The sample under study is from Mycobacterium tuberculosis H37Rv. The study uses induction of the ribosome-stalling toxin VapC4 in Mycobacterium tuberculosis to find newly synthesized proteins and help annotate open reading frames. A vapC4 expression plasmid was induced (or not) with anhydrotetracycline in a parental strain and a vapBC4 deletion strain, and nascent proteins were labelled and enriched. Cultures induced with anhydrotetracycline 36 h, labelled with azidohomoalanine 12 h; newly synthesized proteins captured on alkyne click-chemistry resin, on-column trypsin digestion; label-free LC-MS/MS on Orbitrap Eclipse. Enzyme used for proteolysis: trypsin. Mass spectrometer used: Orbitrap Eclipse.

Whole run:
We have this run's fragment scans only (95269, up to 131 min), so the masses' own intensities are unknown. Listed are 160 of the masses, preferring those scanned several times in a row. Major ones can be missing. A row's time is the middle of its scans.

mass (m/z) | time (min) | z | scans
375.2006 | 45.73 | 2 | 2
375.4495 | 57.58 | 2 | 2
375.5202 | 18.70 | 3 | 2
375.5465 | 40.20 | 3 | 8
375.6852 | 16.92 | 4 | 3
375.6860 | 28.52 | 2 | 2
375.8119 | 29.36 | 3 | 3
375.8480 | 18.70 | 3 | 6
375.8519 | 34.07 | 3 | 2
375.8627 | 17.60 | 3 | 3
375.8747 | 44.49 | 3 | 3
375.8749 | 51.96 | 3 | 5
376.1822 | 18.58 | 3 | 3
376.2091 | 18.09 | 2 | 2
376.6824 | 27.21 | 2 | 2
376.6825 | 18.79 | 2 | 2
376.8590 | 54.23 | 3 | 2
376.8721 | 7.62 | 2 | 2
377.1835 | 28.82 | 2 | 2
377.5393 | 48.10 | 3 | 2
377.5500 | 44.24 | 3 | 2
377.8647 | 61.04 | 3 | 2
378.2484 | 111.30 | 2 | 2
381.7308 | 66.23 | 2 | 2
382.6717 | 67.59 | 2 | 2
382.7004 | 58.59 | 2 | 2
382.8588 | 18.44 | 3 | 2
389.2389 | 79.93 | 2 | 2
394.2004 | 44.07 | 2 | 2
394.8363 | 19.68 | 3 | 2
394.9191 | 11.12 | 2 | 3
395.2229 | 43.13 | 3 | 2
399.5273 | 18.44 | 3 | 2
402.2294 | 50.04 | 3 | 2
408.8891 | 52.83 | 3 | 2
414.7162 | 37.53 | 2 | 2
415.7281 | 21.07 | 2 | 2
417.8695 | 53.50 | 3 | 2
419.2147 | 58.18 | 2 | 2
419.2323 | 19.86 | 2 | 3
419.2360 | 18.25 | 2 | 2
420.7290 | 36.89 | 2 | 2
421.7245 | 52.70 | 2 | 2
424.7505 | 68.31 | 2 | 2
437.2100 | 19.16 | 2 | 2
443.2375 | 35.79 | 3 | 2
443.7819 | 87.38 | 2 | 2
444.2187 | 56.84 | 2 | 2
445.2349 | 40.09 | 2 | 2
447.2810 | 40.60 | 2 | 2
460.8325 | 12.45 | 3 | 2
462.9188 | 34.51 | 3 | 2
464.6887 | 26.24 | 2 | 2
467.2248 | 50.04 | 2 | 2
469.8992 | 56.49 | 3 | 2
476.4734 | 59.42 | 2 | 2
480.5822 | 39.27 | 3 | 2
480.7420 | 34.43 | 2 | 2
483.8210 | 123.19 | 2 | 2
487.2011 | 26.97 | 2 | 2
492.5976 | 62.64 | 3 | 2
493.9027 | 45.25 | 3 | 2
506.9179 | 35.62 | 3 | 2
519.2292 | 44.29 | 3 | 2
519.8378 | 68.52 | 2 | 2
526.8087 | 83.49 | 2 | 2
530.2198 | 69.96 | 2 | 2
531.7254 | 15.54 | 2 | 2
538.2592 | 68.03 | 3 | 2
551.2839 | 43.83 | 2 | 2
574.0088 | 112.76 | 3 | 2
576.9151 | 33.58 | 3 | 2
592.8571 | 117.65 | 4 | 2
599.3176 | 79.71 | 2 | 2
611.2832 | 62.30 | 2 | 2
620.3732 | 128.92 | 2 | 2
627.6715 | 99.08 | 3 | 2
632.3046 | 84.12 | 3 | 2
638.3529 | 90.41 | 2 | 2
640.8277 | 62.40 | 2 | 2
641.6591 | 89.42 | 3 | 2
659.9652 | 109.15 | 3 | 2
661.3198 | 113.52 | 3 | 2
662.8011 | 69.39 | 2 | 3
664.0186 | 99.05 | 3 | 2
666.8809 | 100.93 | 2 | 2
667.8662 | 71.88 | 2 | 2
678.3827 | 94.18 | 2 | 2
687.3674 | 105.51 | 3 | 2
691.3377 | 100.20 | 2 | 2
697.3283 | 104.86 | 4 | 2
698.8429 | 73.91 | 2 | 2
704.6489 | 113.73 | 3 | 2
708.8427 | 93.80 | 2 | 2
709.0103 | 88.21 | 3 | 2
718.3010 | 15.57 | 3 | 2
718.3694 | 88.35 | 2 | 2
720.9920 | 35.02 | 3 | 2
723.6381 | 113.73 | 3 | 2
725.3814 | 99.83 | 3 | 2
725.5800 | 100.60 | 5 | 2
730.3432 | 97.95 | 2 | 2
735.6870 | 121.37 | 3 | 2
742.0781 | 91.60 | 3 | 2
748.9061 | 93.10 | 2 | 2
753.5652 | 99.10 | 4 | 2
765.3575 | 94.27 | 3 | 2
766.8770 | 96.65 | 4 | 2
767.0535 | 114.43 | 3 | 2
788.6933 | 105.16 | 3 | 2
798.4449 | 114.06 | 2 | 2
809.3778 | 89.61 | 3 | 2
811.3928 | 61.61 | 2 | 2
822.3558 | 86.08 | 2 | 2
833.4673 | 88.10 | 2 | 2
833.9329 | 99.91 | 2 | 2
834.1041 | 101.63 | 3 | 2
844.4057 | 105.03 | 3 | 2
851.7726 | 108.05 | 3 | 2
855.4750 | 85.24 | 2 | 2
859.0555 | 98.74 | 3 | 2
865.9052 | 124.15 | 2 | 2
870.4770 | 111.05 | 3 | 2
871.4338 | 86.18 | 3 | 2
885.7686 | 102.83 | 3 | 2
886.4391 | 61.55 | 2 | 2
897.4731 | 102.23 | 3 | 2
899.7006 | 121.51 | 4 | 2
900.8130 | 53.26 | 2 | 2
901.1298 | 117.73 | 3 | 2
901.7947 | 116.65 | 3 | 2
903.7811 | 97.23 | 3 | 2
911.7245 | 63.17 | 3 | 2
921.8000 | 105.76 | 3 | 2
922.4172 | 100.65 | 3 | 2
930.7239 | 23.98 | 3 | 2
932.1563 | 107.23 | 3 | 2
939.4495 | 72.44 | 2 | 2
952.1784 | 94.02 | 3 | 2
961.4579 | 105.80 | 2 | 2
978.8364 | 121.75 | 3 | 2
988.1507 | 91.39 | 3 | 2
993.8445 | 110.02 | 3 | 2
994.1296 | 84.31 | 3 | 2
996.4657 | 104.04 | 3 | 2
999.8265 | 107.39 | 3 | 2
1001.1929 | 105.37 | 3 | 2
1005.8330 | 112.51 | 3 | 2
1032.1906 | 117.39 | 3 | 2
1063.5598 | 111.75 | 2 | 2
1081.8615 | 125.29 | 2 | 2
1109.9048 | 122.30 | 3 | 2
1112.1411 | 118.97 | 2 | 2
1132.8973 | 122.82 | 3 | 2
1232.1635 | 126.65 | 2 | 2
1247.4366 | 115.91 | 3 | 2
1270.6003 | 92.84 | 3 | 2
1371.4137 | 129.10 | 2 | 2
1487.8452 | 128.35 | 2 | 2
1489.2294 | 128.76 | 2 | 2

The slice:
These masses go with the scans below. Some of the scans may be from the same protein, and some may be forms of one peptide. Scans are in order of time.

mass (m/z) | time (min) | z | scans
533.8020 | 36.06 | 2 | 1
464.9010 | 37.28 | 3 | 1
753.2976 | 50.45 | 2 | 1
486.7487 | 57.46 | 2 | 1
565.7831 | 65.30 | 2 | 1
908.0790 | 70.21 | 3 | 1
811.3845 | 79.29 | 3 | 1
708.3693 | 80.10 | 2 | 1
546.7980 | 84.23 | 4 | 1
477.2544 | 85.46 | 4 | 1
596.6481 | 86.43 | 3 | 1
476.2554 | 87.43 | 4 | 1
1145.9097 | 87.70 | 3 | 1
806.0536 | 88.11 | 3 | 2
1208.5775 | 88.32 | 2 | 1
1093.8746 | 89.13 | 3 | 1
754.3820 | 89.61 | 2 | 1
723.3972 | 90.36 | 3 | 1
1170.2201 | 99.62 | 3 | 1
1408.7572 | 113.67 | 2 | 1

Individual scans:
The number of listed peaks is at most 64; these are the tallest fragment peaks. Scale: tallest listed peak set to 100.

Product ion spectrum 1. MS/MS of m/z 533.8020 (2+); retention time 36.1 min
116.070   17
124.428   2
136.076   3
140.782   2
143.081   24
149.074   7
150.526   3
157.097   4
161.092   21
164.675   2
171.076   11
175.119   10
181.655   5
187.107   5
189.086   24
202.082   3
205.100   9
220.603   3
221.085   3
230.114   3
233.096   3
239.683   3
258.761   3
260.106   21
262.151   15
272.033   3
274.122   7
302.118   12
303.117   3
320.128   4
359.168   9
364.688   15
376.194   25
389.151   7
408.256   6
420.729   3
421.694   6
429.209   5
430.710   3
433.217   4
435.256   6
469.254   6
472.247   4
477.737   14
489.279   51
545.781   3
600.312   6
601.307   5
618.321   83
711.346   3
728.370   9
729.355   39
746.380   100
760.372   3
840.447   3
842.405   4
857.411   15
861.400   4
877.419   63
Possible peptides: unknown
Seems to contain ions of: STMQELNSR/2 at m/z 533.25, with 175.119 y1, 189.086 b2, 262.151 y2, 320.128 b3, 376.194 y3, 489.279 y4, 618.321 y5, 746.380 y6, 877.419 y7

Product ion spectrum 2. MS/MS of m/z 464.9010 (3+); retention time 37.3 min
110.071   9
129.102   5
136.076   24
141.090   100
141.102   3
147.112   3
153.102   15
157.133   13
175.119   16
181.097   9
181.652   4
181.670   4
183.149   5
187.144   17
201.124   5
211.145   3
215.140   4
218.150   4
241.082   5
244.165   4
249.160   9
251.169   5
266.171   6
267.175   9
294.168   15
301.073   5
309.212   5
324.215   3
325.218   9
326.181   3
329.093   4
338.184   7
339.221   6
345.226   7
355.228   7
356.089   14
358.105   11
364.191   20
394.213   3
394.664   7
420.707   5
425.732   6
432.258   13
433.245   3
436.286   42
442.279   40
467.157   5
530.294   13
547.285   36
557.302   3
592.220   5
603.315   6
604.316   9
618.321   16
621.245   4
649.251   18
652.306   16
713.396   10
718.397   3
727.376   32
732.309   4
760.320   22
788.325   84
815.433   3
Possible peptides:
- EEVANHGVDPAVR	highly likely, 90%
Protein: Conserved protein (Rv3079c, I6XG43)
Fragment annotation: 110.071 Imm-H, 175.119 y1, 241.082 b2-H2O, 345.226 y3, 425.732 y8^2, 442.279 y4, 557.302 y5, 713.396 y7

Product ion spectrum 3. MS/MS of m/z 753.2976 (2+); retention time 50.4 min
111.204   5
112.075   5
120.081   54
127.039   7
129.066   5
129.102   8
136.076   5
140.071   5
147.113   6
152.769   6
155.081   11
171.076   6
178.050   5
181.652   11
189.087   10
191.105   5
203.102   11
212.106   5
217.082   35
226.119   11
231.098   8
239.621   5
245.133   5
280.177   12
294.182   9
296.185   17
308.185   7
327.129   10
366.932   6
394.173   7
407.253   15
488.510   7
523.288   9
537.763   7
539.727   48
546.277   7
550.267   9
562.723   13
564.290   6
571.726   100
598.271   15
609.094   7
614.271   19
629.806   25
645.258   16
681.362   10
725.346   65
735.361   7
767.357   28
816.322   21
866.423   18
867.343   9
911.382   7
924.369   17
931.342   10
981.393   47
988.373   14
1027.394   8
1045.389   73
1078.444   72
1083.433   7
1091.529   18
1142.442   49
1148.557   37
Possible peptides:
- TDFPGGDSDEM[Oxidation]YR	almost certain, 99%
Protein: Possible glyoxalase II (Hydroxyacylglutathione hydrolase) (GLX II) (Rv0634c, I6Y4A5)
Fragment annotation: 120.081 Imm-F, 136.076 Imm-Y, 189.087 a2, 217.082 b2, 327.129 internal PGGD, 539.727 y10-CH4SO^2, 562.723 y10-H2O^2, 571.726 y10^2, 645.258 y11^2, 816.322 y6, 867.343 y7-CH4SO, 924.369 y8-CH4SO, 931.342 y7, 981.393 y9-CH4SO, 988.373 y8, 1045.389 y9, 1078.444 y10-CH4SO, 1142.442 y10

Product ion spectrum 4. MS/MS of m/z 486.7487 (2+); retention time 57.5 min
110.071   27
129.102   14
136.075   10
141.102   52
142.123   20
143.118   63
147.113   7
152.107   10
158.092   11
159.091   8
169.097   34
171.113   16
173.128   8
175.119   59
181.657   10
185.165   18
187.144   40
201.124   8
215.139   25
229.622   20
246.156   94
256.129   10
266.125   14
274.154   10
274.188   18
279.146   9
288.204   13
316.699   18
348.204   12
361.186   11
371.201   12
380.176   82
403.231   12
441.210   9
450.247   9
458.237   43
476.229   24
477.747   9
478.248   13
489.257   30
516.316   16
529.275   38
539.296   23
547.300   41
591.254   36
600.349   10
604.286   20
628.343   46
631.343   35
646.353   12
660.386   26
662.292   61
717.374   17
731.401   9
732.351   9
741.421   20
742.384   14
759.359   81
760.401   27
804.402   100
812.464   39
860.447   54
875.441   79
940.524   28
Possible peptides:
- PASLDQWR	almost certain, 99%
Protein: Possible glyoxalase II (Hydroxyacylglutathione hydrolase) (GLX II) (Rv0634c, I6Y4A5)
Fragment annotation: 141.102 a2, 158.092 y1-NH3, 159.091 Imm-W, 169.097 b2, 175.119 y1, 256.129 b3, 477.747 precursor-H2O^2, 489.257 y3, 604.286 y4, 717.374 y5, 804.402 y6, 875.441 y7

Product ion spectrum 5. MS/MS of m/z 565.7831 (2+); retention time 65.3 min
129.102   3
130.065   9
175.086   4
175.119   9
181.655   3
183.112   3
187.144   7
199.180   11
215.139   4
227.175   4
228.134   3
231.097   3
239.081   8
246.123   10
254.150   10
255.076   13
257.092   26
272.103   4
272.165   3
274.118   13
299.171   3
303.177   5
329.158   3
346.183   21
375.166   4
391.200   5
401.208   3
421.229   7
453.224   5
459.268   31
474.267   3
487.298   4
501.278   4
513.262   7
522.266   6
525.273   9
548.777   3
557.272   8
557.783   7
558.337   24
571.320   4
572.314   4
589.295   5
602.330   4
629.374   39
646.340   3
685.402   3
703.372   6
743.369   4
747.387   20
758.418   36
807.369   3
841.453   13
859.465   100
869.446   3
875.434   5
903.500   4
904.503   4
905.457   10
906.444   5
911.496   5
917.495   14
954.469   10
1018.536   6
Possible peptides: unassigned

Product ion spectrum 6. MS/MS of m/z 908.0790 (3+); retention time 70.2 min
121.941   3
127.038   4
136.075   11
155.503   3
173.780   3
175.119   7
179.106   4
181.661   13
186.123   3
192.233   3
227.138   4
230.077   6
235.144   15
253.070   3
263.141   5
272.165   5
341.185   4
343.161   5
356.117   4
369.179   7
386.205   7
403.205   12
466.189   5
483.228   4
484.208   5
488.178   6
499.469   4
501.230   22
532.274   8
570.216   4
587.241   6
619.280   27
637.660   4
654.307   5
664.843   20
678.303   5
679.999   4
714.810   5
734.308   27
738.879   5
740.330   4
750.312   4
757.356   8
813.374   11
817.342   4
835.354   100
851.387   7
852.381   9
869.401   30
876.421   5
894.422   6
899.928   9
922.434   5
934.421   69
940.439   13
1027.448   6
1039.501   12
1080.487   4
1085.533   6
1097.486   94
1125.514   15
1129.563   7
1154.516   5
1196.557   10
Possible peptides:
- TGLNDPDGVAVDNSGNVYVTDTDNNR	almost certain, 99%
Protein: Serine/threonine-protein kinase PknD (pknD, P9WI79)
Fragment annotation: 136.075 Imm-Y, 175.119 y1, 230.077 internal ND, 235.144 internal VY-CO, 263.141 internal VY, 343.161 internal LND, 369.179 b4-NH3, 386.205 b4, 403.205 y3, 484.208 b5-NH3, 501.230 b5, 619.280 y5, 734.308 y6, 817.342 y7-H2O, 835.354 y7, 851.387 b9-H2O, 852.381 b9-NH3, 869.401 b9, 922.434 b10-H2O, 934.421 y8, 940.439 b10, 1039.501 b11, 1097.486 y9, 1196.557 y10

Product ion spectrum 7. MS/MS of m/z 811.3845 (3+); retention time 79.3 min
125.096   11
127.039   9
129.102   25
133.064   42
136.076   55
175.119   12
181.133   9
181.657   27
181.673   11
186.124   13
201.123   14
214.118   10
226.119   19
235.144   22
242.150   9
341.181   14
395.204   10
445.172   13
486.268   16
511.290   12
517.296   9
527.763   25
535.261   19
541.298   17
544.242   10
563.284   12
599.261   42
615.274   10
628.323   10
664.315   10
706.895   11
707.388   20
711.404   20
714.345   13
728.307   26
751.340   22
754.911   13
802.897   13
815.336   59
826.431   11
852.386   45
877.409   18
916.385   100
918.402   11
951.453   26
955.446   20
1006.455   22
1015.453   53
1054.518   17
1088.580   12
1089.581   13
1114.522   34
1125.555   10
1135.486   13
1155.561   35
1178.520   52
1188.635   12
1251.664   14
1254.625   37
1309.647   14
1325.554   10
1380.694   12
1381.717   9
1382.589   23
Possible peptides:
- LSPSGVAVDSAGNVYVTSEGM[Oxidation]YGR	almost certain, 99%
Protein: Serine/threonine-protein kinase PknD (pknD, P9WI79)
Fragment annotation: 136.076 Imm-Y, 175.119 y1, 186.124 internal NV-CO, 201.123 b2, 214.118 internal NV, 341.181 internal PSGV, 395.204 y3, 511.290 internal PSGVAV, 535.261 y5-CH4SO, 541.298 b6, 599.261 y5, 711.404 b8, 728.307 y6, 751.340 y14-H2O^2, 815.336 y7, 826.431 b9, 852.386 y8-CH4SO, 916.385 y8, 951.453 y9-CH4SO, 1015.453 y9, 1114.522 y10-CH4SO, 1155.561 b13, 1178.520 y10, 1254.625 b14

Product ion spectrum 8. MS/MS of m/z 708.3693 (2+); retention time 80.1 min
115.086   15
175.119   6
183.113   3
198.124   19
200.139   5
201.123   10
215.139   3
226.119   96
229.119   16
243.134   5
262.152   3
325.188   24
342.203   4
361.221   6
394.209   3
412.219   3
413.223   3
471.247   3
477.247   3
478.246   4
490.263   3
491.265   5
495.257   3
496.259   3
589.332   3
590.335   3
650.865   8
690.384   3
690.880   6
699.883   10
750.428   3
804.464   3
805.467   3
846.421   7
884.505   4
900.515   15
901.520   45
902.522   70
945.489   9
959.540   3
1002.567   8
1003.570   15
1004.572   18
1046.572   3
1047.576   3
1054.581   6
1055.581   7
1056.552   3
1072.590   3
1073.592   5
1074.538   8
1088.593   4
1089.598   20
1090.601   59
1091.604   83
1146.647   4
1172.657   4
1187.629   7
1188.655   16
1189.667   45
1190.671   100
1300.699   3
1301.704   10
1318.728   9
Possible peptides:
- VEIEVDDDLIQK	highly likely, 90%
Protein: Uncharacterized protein Rv0634A (Rv0634A, P9WKS5)
Fragment annotation: 201.123 a2, 229.119 b2, 342.203 b3, 471.247 b4, 846.421 y7, 945.489 y8, 1074.538 y9, 1187.629 y10

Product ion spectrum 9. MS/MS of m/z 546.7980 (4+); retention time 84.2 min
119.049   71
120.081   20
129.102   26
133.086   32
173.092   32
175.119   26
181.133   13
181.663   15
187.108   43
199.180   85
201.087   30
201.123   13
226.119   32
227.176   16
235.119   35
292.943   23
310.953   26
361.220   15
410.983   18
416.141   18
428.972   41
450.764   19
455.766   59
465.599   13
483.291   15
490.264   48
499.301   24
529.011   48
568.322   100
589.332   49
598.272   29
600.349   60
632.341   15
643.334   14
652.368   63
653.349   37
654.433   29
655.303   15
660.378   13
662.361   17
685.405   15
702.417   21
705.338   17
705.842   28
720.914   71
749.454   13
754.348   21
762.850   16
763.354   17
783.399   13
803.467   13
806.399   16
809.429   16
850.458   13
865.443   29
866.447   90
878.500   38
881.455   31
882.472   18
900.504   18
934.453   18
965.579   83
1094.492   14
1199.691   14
Possible peptides:
- LIAAHLM[Oxidation]DPAPQPSQLRPGR	highly likely, 90%
Protein: Serine/threonine-protein kinase PknD (pknD, P9WI79)
Fragment annotation: 175.119 y1, 199.180 a2, 227.176 b2, 455.766 y8^2, 568.322 y10^2, 652.368 y12^2, 783.399 y14^2, 881.455 b8

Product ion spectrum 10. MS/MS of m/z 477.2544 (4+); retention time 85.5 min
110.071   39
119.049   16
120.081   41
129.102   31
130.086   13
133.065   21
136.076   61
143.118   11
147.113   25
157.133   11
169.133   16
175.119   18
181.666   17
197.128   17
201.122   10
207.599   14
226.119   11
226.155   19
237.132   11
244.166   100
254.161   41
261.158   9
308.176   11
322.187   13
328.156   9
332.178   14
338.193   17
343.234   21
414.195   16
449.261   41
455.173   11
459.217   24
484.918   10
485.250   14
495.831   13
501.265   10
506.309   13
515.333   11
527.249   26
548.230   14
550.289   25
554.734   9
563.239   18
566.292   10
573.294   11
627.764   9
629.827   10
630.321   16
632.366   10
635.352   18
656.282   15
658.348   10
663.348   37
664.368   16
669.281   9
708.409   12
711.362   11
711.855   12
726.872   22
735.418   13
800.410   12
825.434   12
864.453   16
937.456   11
Possible peptides:
- ASVPVHVNTHEALW[Trp->Kynurenin]VSR	more likely than not, 70%
- another sequence or form	less likely, 30%
Protein: Possible glyoxalase II (Hydroxyacylglutathione hydrolase) (GLX II) (Rv0634c, I6Y4A5), if the peptide is right
Fragment annotation: 110.071 Imm-H, 175.119 y1, 484.918 y12^3, 485.250 y12^3 M+1, 501.265 y8^2, 550.289 y14^3, 658.348 y11^2, 664.368 y5, 726.872 y12^2, 735.418 y6, 864.453 y7

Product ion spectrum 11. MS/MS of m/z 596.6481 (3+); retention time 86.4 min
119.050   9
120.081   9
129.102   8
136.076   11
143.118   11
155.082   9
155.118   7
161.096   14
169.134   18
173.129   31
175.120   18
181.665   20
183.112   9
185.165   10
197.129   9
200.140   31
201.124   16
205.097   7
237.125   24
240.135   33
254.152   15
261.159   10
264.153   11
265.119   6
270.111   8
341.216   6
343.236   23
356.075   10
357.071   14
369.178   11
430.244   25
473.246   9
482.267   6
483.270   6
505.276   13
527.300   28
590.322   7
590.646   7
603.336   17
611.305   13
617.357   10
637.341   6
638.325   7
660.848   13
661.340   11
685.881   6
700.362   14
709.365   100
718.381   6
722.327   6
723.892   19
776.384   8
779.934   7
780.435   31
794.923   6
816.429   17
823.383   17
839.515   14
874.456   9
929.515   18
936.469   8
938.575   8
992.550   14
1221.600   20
Possible peptides:
- VTGIPVGDLITHEHGDK	highly likely, 90%
Protein: Possible glyoxalase II (Hydroxyacylglutathione hydrolase) (GLX II) (Rv0634c, I6Y4A5)
Fragment annotation: 129.102 y1-H2O, 173.129 a2, 183.112 b2-H2O, 201.124 b2, 240.135 b3-H2O, 254.152 internal PVG, 369.178 internal PVGD, 482.267 internal PVGDL, 590.646 precursor-H2O^3, 611.305 y11^2, 660.848 y12^2, 700.362 y13-H2O^2, 709.365 y13^2, 722.327 y6, 823.383 y7, 936.469 y8, 1221.600 y11

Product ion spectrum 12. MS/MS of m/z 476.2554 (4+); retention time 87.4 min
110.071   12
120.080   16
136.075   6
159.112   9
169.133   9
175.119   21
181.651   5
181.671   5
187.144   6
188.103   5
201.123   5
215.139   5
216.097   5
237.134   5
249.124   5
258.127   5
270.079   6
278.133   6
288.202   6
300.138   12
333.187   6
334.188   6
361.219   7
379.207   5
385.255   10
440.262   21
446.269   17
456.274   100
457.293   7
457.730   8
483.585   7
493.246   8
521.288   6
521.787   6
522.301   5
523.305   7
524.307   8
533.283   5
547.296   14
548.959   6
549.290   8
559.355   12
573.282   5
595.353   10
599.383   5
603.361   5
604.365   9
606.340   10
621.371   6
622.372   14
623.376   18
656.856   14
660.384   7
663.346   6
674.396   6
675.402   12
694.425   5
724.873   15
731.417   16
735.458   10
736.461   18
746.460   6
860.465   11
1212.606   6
Possible peptides:
- ASVPVHVNTHEALWVSR	almost certain, 99%
Protein: Possible glyoxalase II (Hydroxyacylglutathione hydrolase) (GLX II) (Rv0634c, I6Y4A5)
Fragment annotation: 110.071 Imm-H, 175.119 y1, 361.219 y3, 483.585 y12^3, 547.296 y4, 548.959 y14^3, 549.290 y14^3 M+1, 660.384 y5, 724.873 y12^2, 731.417 y6, 860.465 y7, 1212.606 y10

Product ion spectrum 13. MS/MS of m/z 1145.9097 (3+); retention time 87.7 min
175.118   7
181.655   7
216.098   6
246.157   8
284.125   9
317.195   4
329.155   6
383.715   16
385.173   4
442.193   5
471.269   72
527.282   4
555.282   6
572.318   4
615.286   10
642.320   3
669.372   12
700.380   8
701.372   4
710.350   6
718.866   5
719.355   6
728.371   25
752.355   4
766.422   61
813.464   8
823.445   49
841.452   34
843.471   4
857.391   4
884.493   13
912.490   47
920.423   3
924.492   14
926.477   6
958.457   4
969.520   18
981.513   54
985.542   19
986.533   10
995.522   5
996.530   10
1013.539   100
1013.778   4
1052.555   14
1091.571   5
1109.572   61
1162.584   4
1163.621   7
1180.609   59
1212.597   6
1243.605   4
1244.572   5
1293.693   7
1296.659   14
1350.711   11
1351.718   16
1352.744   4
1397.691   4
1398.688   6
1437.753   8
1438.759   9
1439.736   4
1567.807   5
Possible peptides:
- RGDNATLLATPADTGLSQSESGIAGAGTGPPTPGAAR	almost certain, 99%
Protein: Serine/threonine-protein kinase PknD (pknD, P9WI79)
Fragment annotation: 175.118 y1, 216.098 internal SQ, 246.157 y2, 284.125 internal PAD, 317.195 y3, 329.155 b3, 383.715 y8^2, 385.173 internal TPAD, 442.193 internal PADTG, 471.269 y5, 555.282 internal PADTGL, 572.318 y6, 615.286 b6, 669.372 y7, 700.380 a7, 718.866 b15-H2O^2, 719.355 b15-NH3^2, 728.371 b7, 766.422 y8, 813.464 a8, 823.445 y9, 841.452 b8, 884.493 a9, 912.490 b9, 924.492 y10, 981.513 y11, 985.542 a10, 995.522 b10-H2O, 1013.539 b10, 1052.555 y12, 1091.571 y13-H2O, 1109.572 y13, 1163.621 b12-H2O, 1180.609 y14, 1293.693 y15, 1296.659 b13, 1350.711 y16, 1351.718 y16 M+1, 1397.691 b14, 1398.688 b14 M+1, 1437.753 y17, 1438.759 y17 M+1, 1567.807 b16

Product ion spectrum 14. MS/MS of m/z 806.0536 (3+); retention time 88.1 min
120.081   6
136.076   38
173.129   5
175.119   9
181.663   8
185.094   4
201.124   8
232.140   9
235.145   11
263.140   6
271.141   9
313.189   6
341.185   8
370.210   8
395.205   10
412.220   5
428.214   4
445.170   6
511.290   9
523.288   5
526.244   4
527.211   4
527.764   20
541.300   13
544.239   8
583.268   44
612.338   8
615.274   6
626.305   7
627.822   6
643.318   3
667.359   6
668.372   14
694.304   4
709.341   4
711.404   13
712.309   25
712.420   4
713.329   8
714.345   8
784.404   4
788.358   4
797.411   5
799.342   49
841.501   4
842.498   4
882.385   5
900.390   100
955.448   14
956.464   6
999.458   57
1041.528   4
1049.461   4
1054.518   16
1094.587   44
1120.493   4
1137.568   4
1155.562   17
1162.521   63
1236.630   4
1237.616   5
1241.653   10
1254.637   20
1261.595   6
Against scan 7, the neutral mass is about 15.99 Da lighter. Recurring here: that scan's b2, b6, b8, b13, b14, y1 and y3. Shifted by that mass: that scan's y5 to 583.268, y6 to 712.309, y7 to 799.342, y8 to 900.390, y9 to 999.458.
Possible peptides:
- LSPSGVAVDSAGNVYVTSEGMYGR	almost certain, 99%
Protein: Serine/threonine-protein kinase PknD (pknD, P9WI79)
Fragment annotation: 136.076 Imm-Y, 173.129 a2, 175.119 y1, 185.094 internal SP, 201.124 b2, 232.140 y2, 235.145 internal VY-CO, 263.140 internal VY, 271.141 internal GNV, 341.185 internal PSGV, 395.205 y3, 412.220 internal PSGVA, 511.290 internal PSGVAV, 523.288 b6-H2O, 526.244 y4, 541.300 b6, 583.268 y5, 612.338 b7, 694.304 y6-H2O, 711.404 b8, 712.309 y6, 799.342 y7, 882.385 y8-H2O, 900.390 y8, 999.458 y9, 1041.528 b12, 1155.562 b13, 1162.521 y10, 1236.630 b14-H2O, 1237.616 b14-NH3, 1254.637 b14, 1261.595 y11

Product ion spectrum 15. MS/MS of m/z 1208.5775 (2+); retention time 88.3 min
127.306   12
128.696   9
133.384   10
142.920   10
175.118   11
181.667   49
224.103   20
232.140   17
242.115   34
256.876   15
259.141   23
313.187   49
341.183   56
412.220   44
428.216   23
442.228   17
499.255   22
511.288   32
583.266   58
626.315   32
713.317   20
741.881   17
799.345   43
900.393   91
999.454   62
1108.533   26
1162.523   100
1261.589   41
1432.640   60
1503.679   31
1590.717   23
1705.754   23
Same neutral mass as scan 14, at another charge and at about the same time. Shared peaks include scan 14's y1, y2, y5, y7, y8, y9, y10 and y11.
Possible peptides:
- LSPSGVAVDSAGNVYVTSEGMYGR	almost certain, 99%
Protein: Serine/threonine-protein kinase PknD (pknD, P9WI79)
Fragment annotation: 175.118 y1, 224.103 internal PSG-H2O, 232.140 y2, 242.115 internal PSG, 341.183 internal PSGV, 412.220 internal PSGVA, 442.228 b5, 511.288 internal PSGVAV, 583.266 y5, 799.345 y7, 900.393 y8, 999.454 y9, 1108.533 y22^2, 1162.523 y10, 1261.589 y11, 1432.640 y13, 1503.679 y14, 1590.717 y15, 1705.754 y16

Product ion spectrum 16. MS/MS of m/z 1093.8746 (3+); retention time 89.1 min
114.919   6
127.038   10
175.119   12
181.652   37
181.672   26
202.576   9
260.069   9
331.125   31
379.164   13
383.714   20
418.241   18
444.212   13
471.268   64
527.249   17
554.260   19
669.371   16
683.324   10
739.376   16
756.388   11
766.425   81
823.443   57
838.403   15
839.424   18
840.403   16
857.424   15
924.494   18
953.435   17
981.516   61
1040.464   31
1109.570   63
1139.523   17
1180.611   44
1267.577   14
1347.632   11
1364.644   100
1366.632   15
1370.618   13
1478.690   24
Against scan 13, the neutral mass is about 156.11 Da lighter. Recurring here: scan 13's y7, y8, y8^2, y9, y10, y11, y13 and y14. Moved by the same mass: that scan's b9 to 756.388 (b8 here), b10 to 857.424 (b9 here).
Possible peptides:
- GDNATLLATPADTGLSQSESGIAGAGTGPPTPGAAR	highly likely, 90%
Protein: Serine/threonine-protein kinase PknD (pknD, P9WI79)
Fragment annotation: 175.119 y1, 383.714 y8^2, 471.268 y5, 554.260 b6-H2O, 669.371 y7, 739.376 b8-NH3, 756.388 b8, 766.425 y8, 823.443 y9, 839.424 b9-H2O, 840.403 b9-NH3, 857.424 b9, 924.494 y10, 981.516 y11, 1109.570 y13, 1180.611 y14

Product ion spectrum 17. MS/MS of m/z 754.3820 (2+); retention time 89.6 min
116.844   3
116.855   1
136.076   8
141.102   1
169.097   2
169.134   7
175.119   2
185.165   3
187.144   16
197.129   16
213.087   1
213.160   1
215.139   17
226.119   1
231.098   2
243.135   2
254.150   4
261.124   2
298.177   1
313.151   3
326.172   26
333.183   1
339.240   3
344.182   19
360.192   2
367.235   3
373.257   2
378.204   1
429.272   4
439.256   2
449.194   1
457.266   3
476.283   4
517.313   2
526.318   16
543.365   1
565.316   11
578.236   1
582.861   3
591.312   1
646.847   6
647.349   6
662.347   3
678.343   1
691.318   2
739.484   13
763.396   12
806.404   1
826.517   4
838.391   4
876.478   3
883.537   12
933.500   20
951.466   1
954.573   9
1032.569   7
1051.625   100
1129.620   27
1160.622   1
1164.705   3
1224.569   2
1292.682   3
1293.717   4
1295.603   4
Possible peptides:
- LVAGDTLFLEGC[Carbamidomethyl]GR	highly likely, 90%
Protein: Possible glyoxalase II (Hydroxyacylglutathione hydrolase) (GLX II) (Rv0634c, I6Y4A5)
Fragment annotation: 175.119 y1, 185.165 a2, 213.160 b2, 449.194 y4, 578.236 y5, 691.318 y6, 838.391 y7, 951.466 y8, 1224.569 y11, 1295.603 y12
Probable co-eluting peptide: TLYPVGITADSLTR/2 at m/z 753.91, with 215.139 b2, 378.204 b3, 476.283 y4, 591.312 y5, 662.347 y6, 763.396 y7, 876.478 y8, 933.500 y9, 1032.569 y10, 1129.620 y11, 1292.682 y12

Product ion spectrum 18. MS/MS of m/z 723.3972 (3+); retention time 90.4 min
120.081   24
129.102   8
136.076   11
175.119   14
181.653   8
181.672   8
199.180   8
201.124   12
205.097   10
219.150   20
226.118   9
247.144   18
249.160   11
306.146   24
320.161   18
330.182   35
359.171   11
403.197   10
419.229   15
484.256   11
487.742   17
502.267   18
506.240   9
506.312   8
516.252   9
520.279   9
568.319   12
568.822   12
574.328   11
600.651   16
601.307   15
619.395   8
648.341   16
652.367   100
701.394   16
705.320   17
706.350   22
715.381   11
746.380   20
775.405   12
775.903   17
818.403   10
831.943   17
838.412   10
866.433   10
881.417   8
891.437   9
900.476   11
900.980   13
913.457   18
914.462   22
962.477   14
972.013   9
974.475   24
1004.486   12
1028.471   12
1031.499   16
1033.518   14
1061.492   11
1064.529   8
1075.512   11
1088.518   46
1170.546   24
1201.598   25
Relative to scan 9, the neutral mass is about 15.99 Da lighter. Shared peaks include that scan's y1, y10^2 and y12^2. Shifted by that mass, divided by the ion's charge: scan 9's y14^2 to 775.405.
Possible peptides:
- LIAAHLMDPAPQPSQLRPGR	highly likely, 90%
Protein: Serine/threonine-protein kinase PknD (pknD, P9WI79)
Fragment annotation: 175.119 y1, 199.180 a2, 506.312 b5, 568.319 y10^2, 568.822 y10^2 M+1, 619.395 b6, 652.367 y12^2, 775.405 y14^2, 775.903 y14^2 M+1, 831.943 y15^2, 900.476 y16^2, 900.980 y16^2 M+1
Probable co-eluting peptide: FVLGGPMGDAGLTGR/2 at m/z 724.37, with 247.144 b2, 746.380 y8, 974.475 y10, 1031.499 y11, 1088.518 y12, 1201.598 y13

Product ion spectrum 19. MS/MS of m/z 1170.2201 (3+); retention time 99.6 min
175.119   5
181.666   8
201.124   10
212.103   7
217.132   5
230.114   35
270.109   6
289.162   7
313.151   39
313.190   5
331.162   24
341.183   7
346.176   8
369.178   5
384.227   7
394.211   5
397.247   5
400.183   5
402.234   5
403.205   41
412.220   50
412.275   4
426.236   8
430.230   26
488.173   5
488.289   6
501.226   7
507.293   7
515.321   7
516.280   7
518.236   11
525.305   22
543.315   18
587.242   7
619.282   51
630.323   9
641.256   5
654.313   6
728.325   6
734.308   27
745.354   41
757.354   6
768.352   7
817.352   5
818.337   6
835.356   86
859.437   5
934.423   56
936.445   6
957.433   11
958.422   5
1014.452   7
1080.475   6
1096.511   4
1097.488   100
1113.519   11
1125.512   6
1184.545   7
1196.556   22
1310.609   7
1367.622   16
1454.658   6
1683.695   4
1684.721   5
Relative to scan 6, this peptide measures about 786.42 Da heavier. The peaks in common include that scan's y1, y3, y5, y6, y7, y8, y9 and y10.
Possible peptides:
- TQTVLPFTGLNDPDGVAVDNSGNVYVTDTDNNR	almost certain, 99%
Protein: Serine/threonine-protein kinase PknD (pknD, P9WI79)
Fragment annotation: 175.119 y1, 201.124 internal TV, 212.103 b2-H2O, 230.114 b2, 270.109 internal PDG, 289.162 y2, 313.151 b3-H2O, 331.162 b3, 346.176 internal PFT, 369.178 internal PDGV, 400.183 internal GLND, 402.234 a4, 403.205 y3, 412.220 b4-H2O, 430.230 b4, 515.321 a5, 516.280 internal PFTGL, 518.236 y4, 525.305 b5-H2O, 543.315 b5, 619.282 y5, 630.323 internal PFTGLN, 734.308 y6, 817.352 y7-H2O, 818.337 y7-NH3, 835.356 y7, 934.423 y8, 1097.488 y9, 1196.556 y10, 1310.609 y11, 1367.622 y12, 1454.658 y13

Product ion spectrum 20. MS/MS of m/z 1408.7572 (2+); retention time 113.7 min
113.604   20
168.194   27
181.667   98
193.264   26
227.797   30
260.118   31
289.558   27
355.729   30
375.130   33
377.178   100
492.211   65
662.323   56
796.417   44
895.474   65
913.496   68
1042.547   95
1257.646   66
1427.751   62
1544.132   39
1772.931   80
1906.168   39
Possible peptides:
- LLAGSTTSTVLPFTGLNTPLAVAVDSDR	highly likely, 90%
Protein: Serine/threonine-protein kinase PknD (pknD, P9WI79)
Fragment annotation: 377.178 y3, 492.211 y4, 662.323 y6, 913.496 b10-H2O, 1042.547 y10, 1257.646 y12, 1427.751 y14, 1772.931 y17

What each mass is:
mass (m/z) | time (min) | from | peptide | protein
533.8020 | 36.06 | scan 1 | unknown | -
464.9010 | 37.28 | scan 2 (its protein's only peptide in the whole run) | EEVANHGVDPAVR | Conserved protein (I6XG43) (rests on one peptide)
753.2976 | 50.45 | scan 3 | TDFPGGDSDEM[Oxidation]YR | Possible glyoxalase II (Hydroxyacylglutathione hydrolase) (GLX II) (I6Y4A5)
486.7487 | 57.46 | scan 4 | PASLDQWR | Possible glyoxalase II (Hydroxyacylglutathione hydrolase) (GLX II) (I6Y4A5)
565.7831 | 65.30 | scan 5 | unknown | -
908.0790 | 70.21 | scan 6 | TGLNDPDGVAVDNSGNVYVTDTDNNR | pknD
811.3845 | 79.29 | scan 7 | LSPSGVAVDSAGNVYVTSEGM[Oxidation]YGR | pknD
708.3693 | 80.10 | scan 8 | VEIEVDDDLIQK | Rv0634A
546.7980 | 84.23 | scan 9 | LIAAHLM[Oxidation]DPAPQPSQLRPGR | pknD
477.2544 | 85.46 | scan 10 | ASVPVHVNTHEALW[Trp->Kynurenin]VSR (uncertain) | Possible glyoxalase II (Hydroxyacylglutathione hydrolase) (GLX II) (I6Y4A5), if the peptide is right
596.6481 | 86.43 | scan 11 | VTGIPVGDLITHEHGDK | Possible glyoxalase II (Hydroxyacylglutathione hydrolase) (GLX II) (I6Y4A5)
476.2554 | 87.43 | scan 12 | ASVPVHVNTHEALWVSR | Possible glyoxalase II (Hydroxyacylglutathione hydrolase) (GLX II) (I6Y4A5)
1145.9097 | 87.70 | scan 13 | RGDNATLLATPADTGLSQSESGIAGAGTGPPTPGAAR | pknD
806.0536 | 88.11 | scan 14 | LSPSGVAVDSAGNVYVTSEGMYGR | pknD
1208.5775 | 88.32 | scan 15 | LSPSGVAVDSAGNVYVTSEGMYGR | pknD
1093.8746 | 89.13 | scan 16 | GDNATLLATPADTGLSQSESGIAGAGTGPPTPGAAR | pknD
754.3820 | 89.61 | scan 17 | LVAGDTLFLEGC[Carbamidomethyl]GR | Possible glyoxalase II (Hydroxyacylglutathione hydrolase) (GLX II) (I6Y4A5)
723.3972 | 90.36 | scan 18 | LIAAHLMDPAPQPSQLRPGR | pknD
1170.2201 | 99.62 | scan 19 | TQTVLPFTGLNDPDGVAVDNSGNVYVTDTDNNR | pknD
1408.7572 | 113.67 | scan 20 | LLAGSTTSTVLPFTGLNTPLAVAVDSDR | pknD

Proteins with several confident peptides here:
- Scans 3, 4, 11, 12 and 17: 5 peptides of Possible glyoxalase II (Hydroxyacylglutathione hydrolase) (GLX II) (Rv0634c, I6Y4A5). These scans cover residues 97-130, 159-185 and 225-232 of its 237 residues. Scan 10 may belong here too.
- Scans 6, 7, 9, 13, 14, 15, 16, 18, 19 and 20: 7 peptides of Serine/threonine-protein kinase PknD (pknD, P9WI79). These scans cover residues 222-241, 290-326, 426-449, 542-574 and 620-647 of its 664 residues.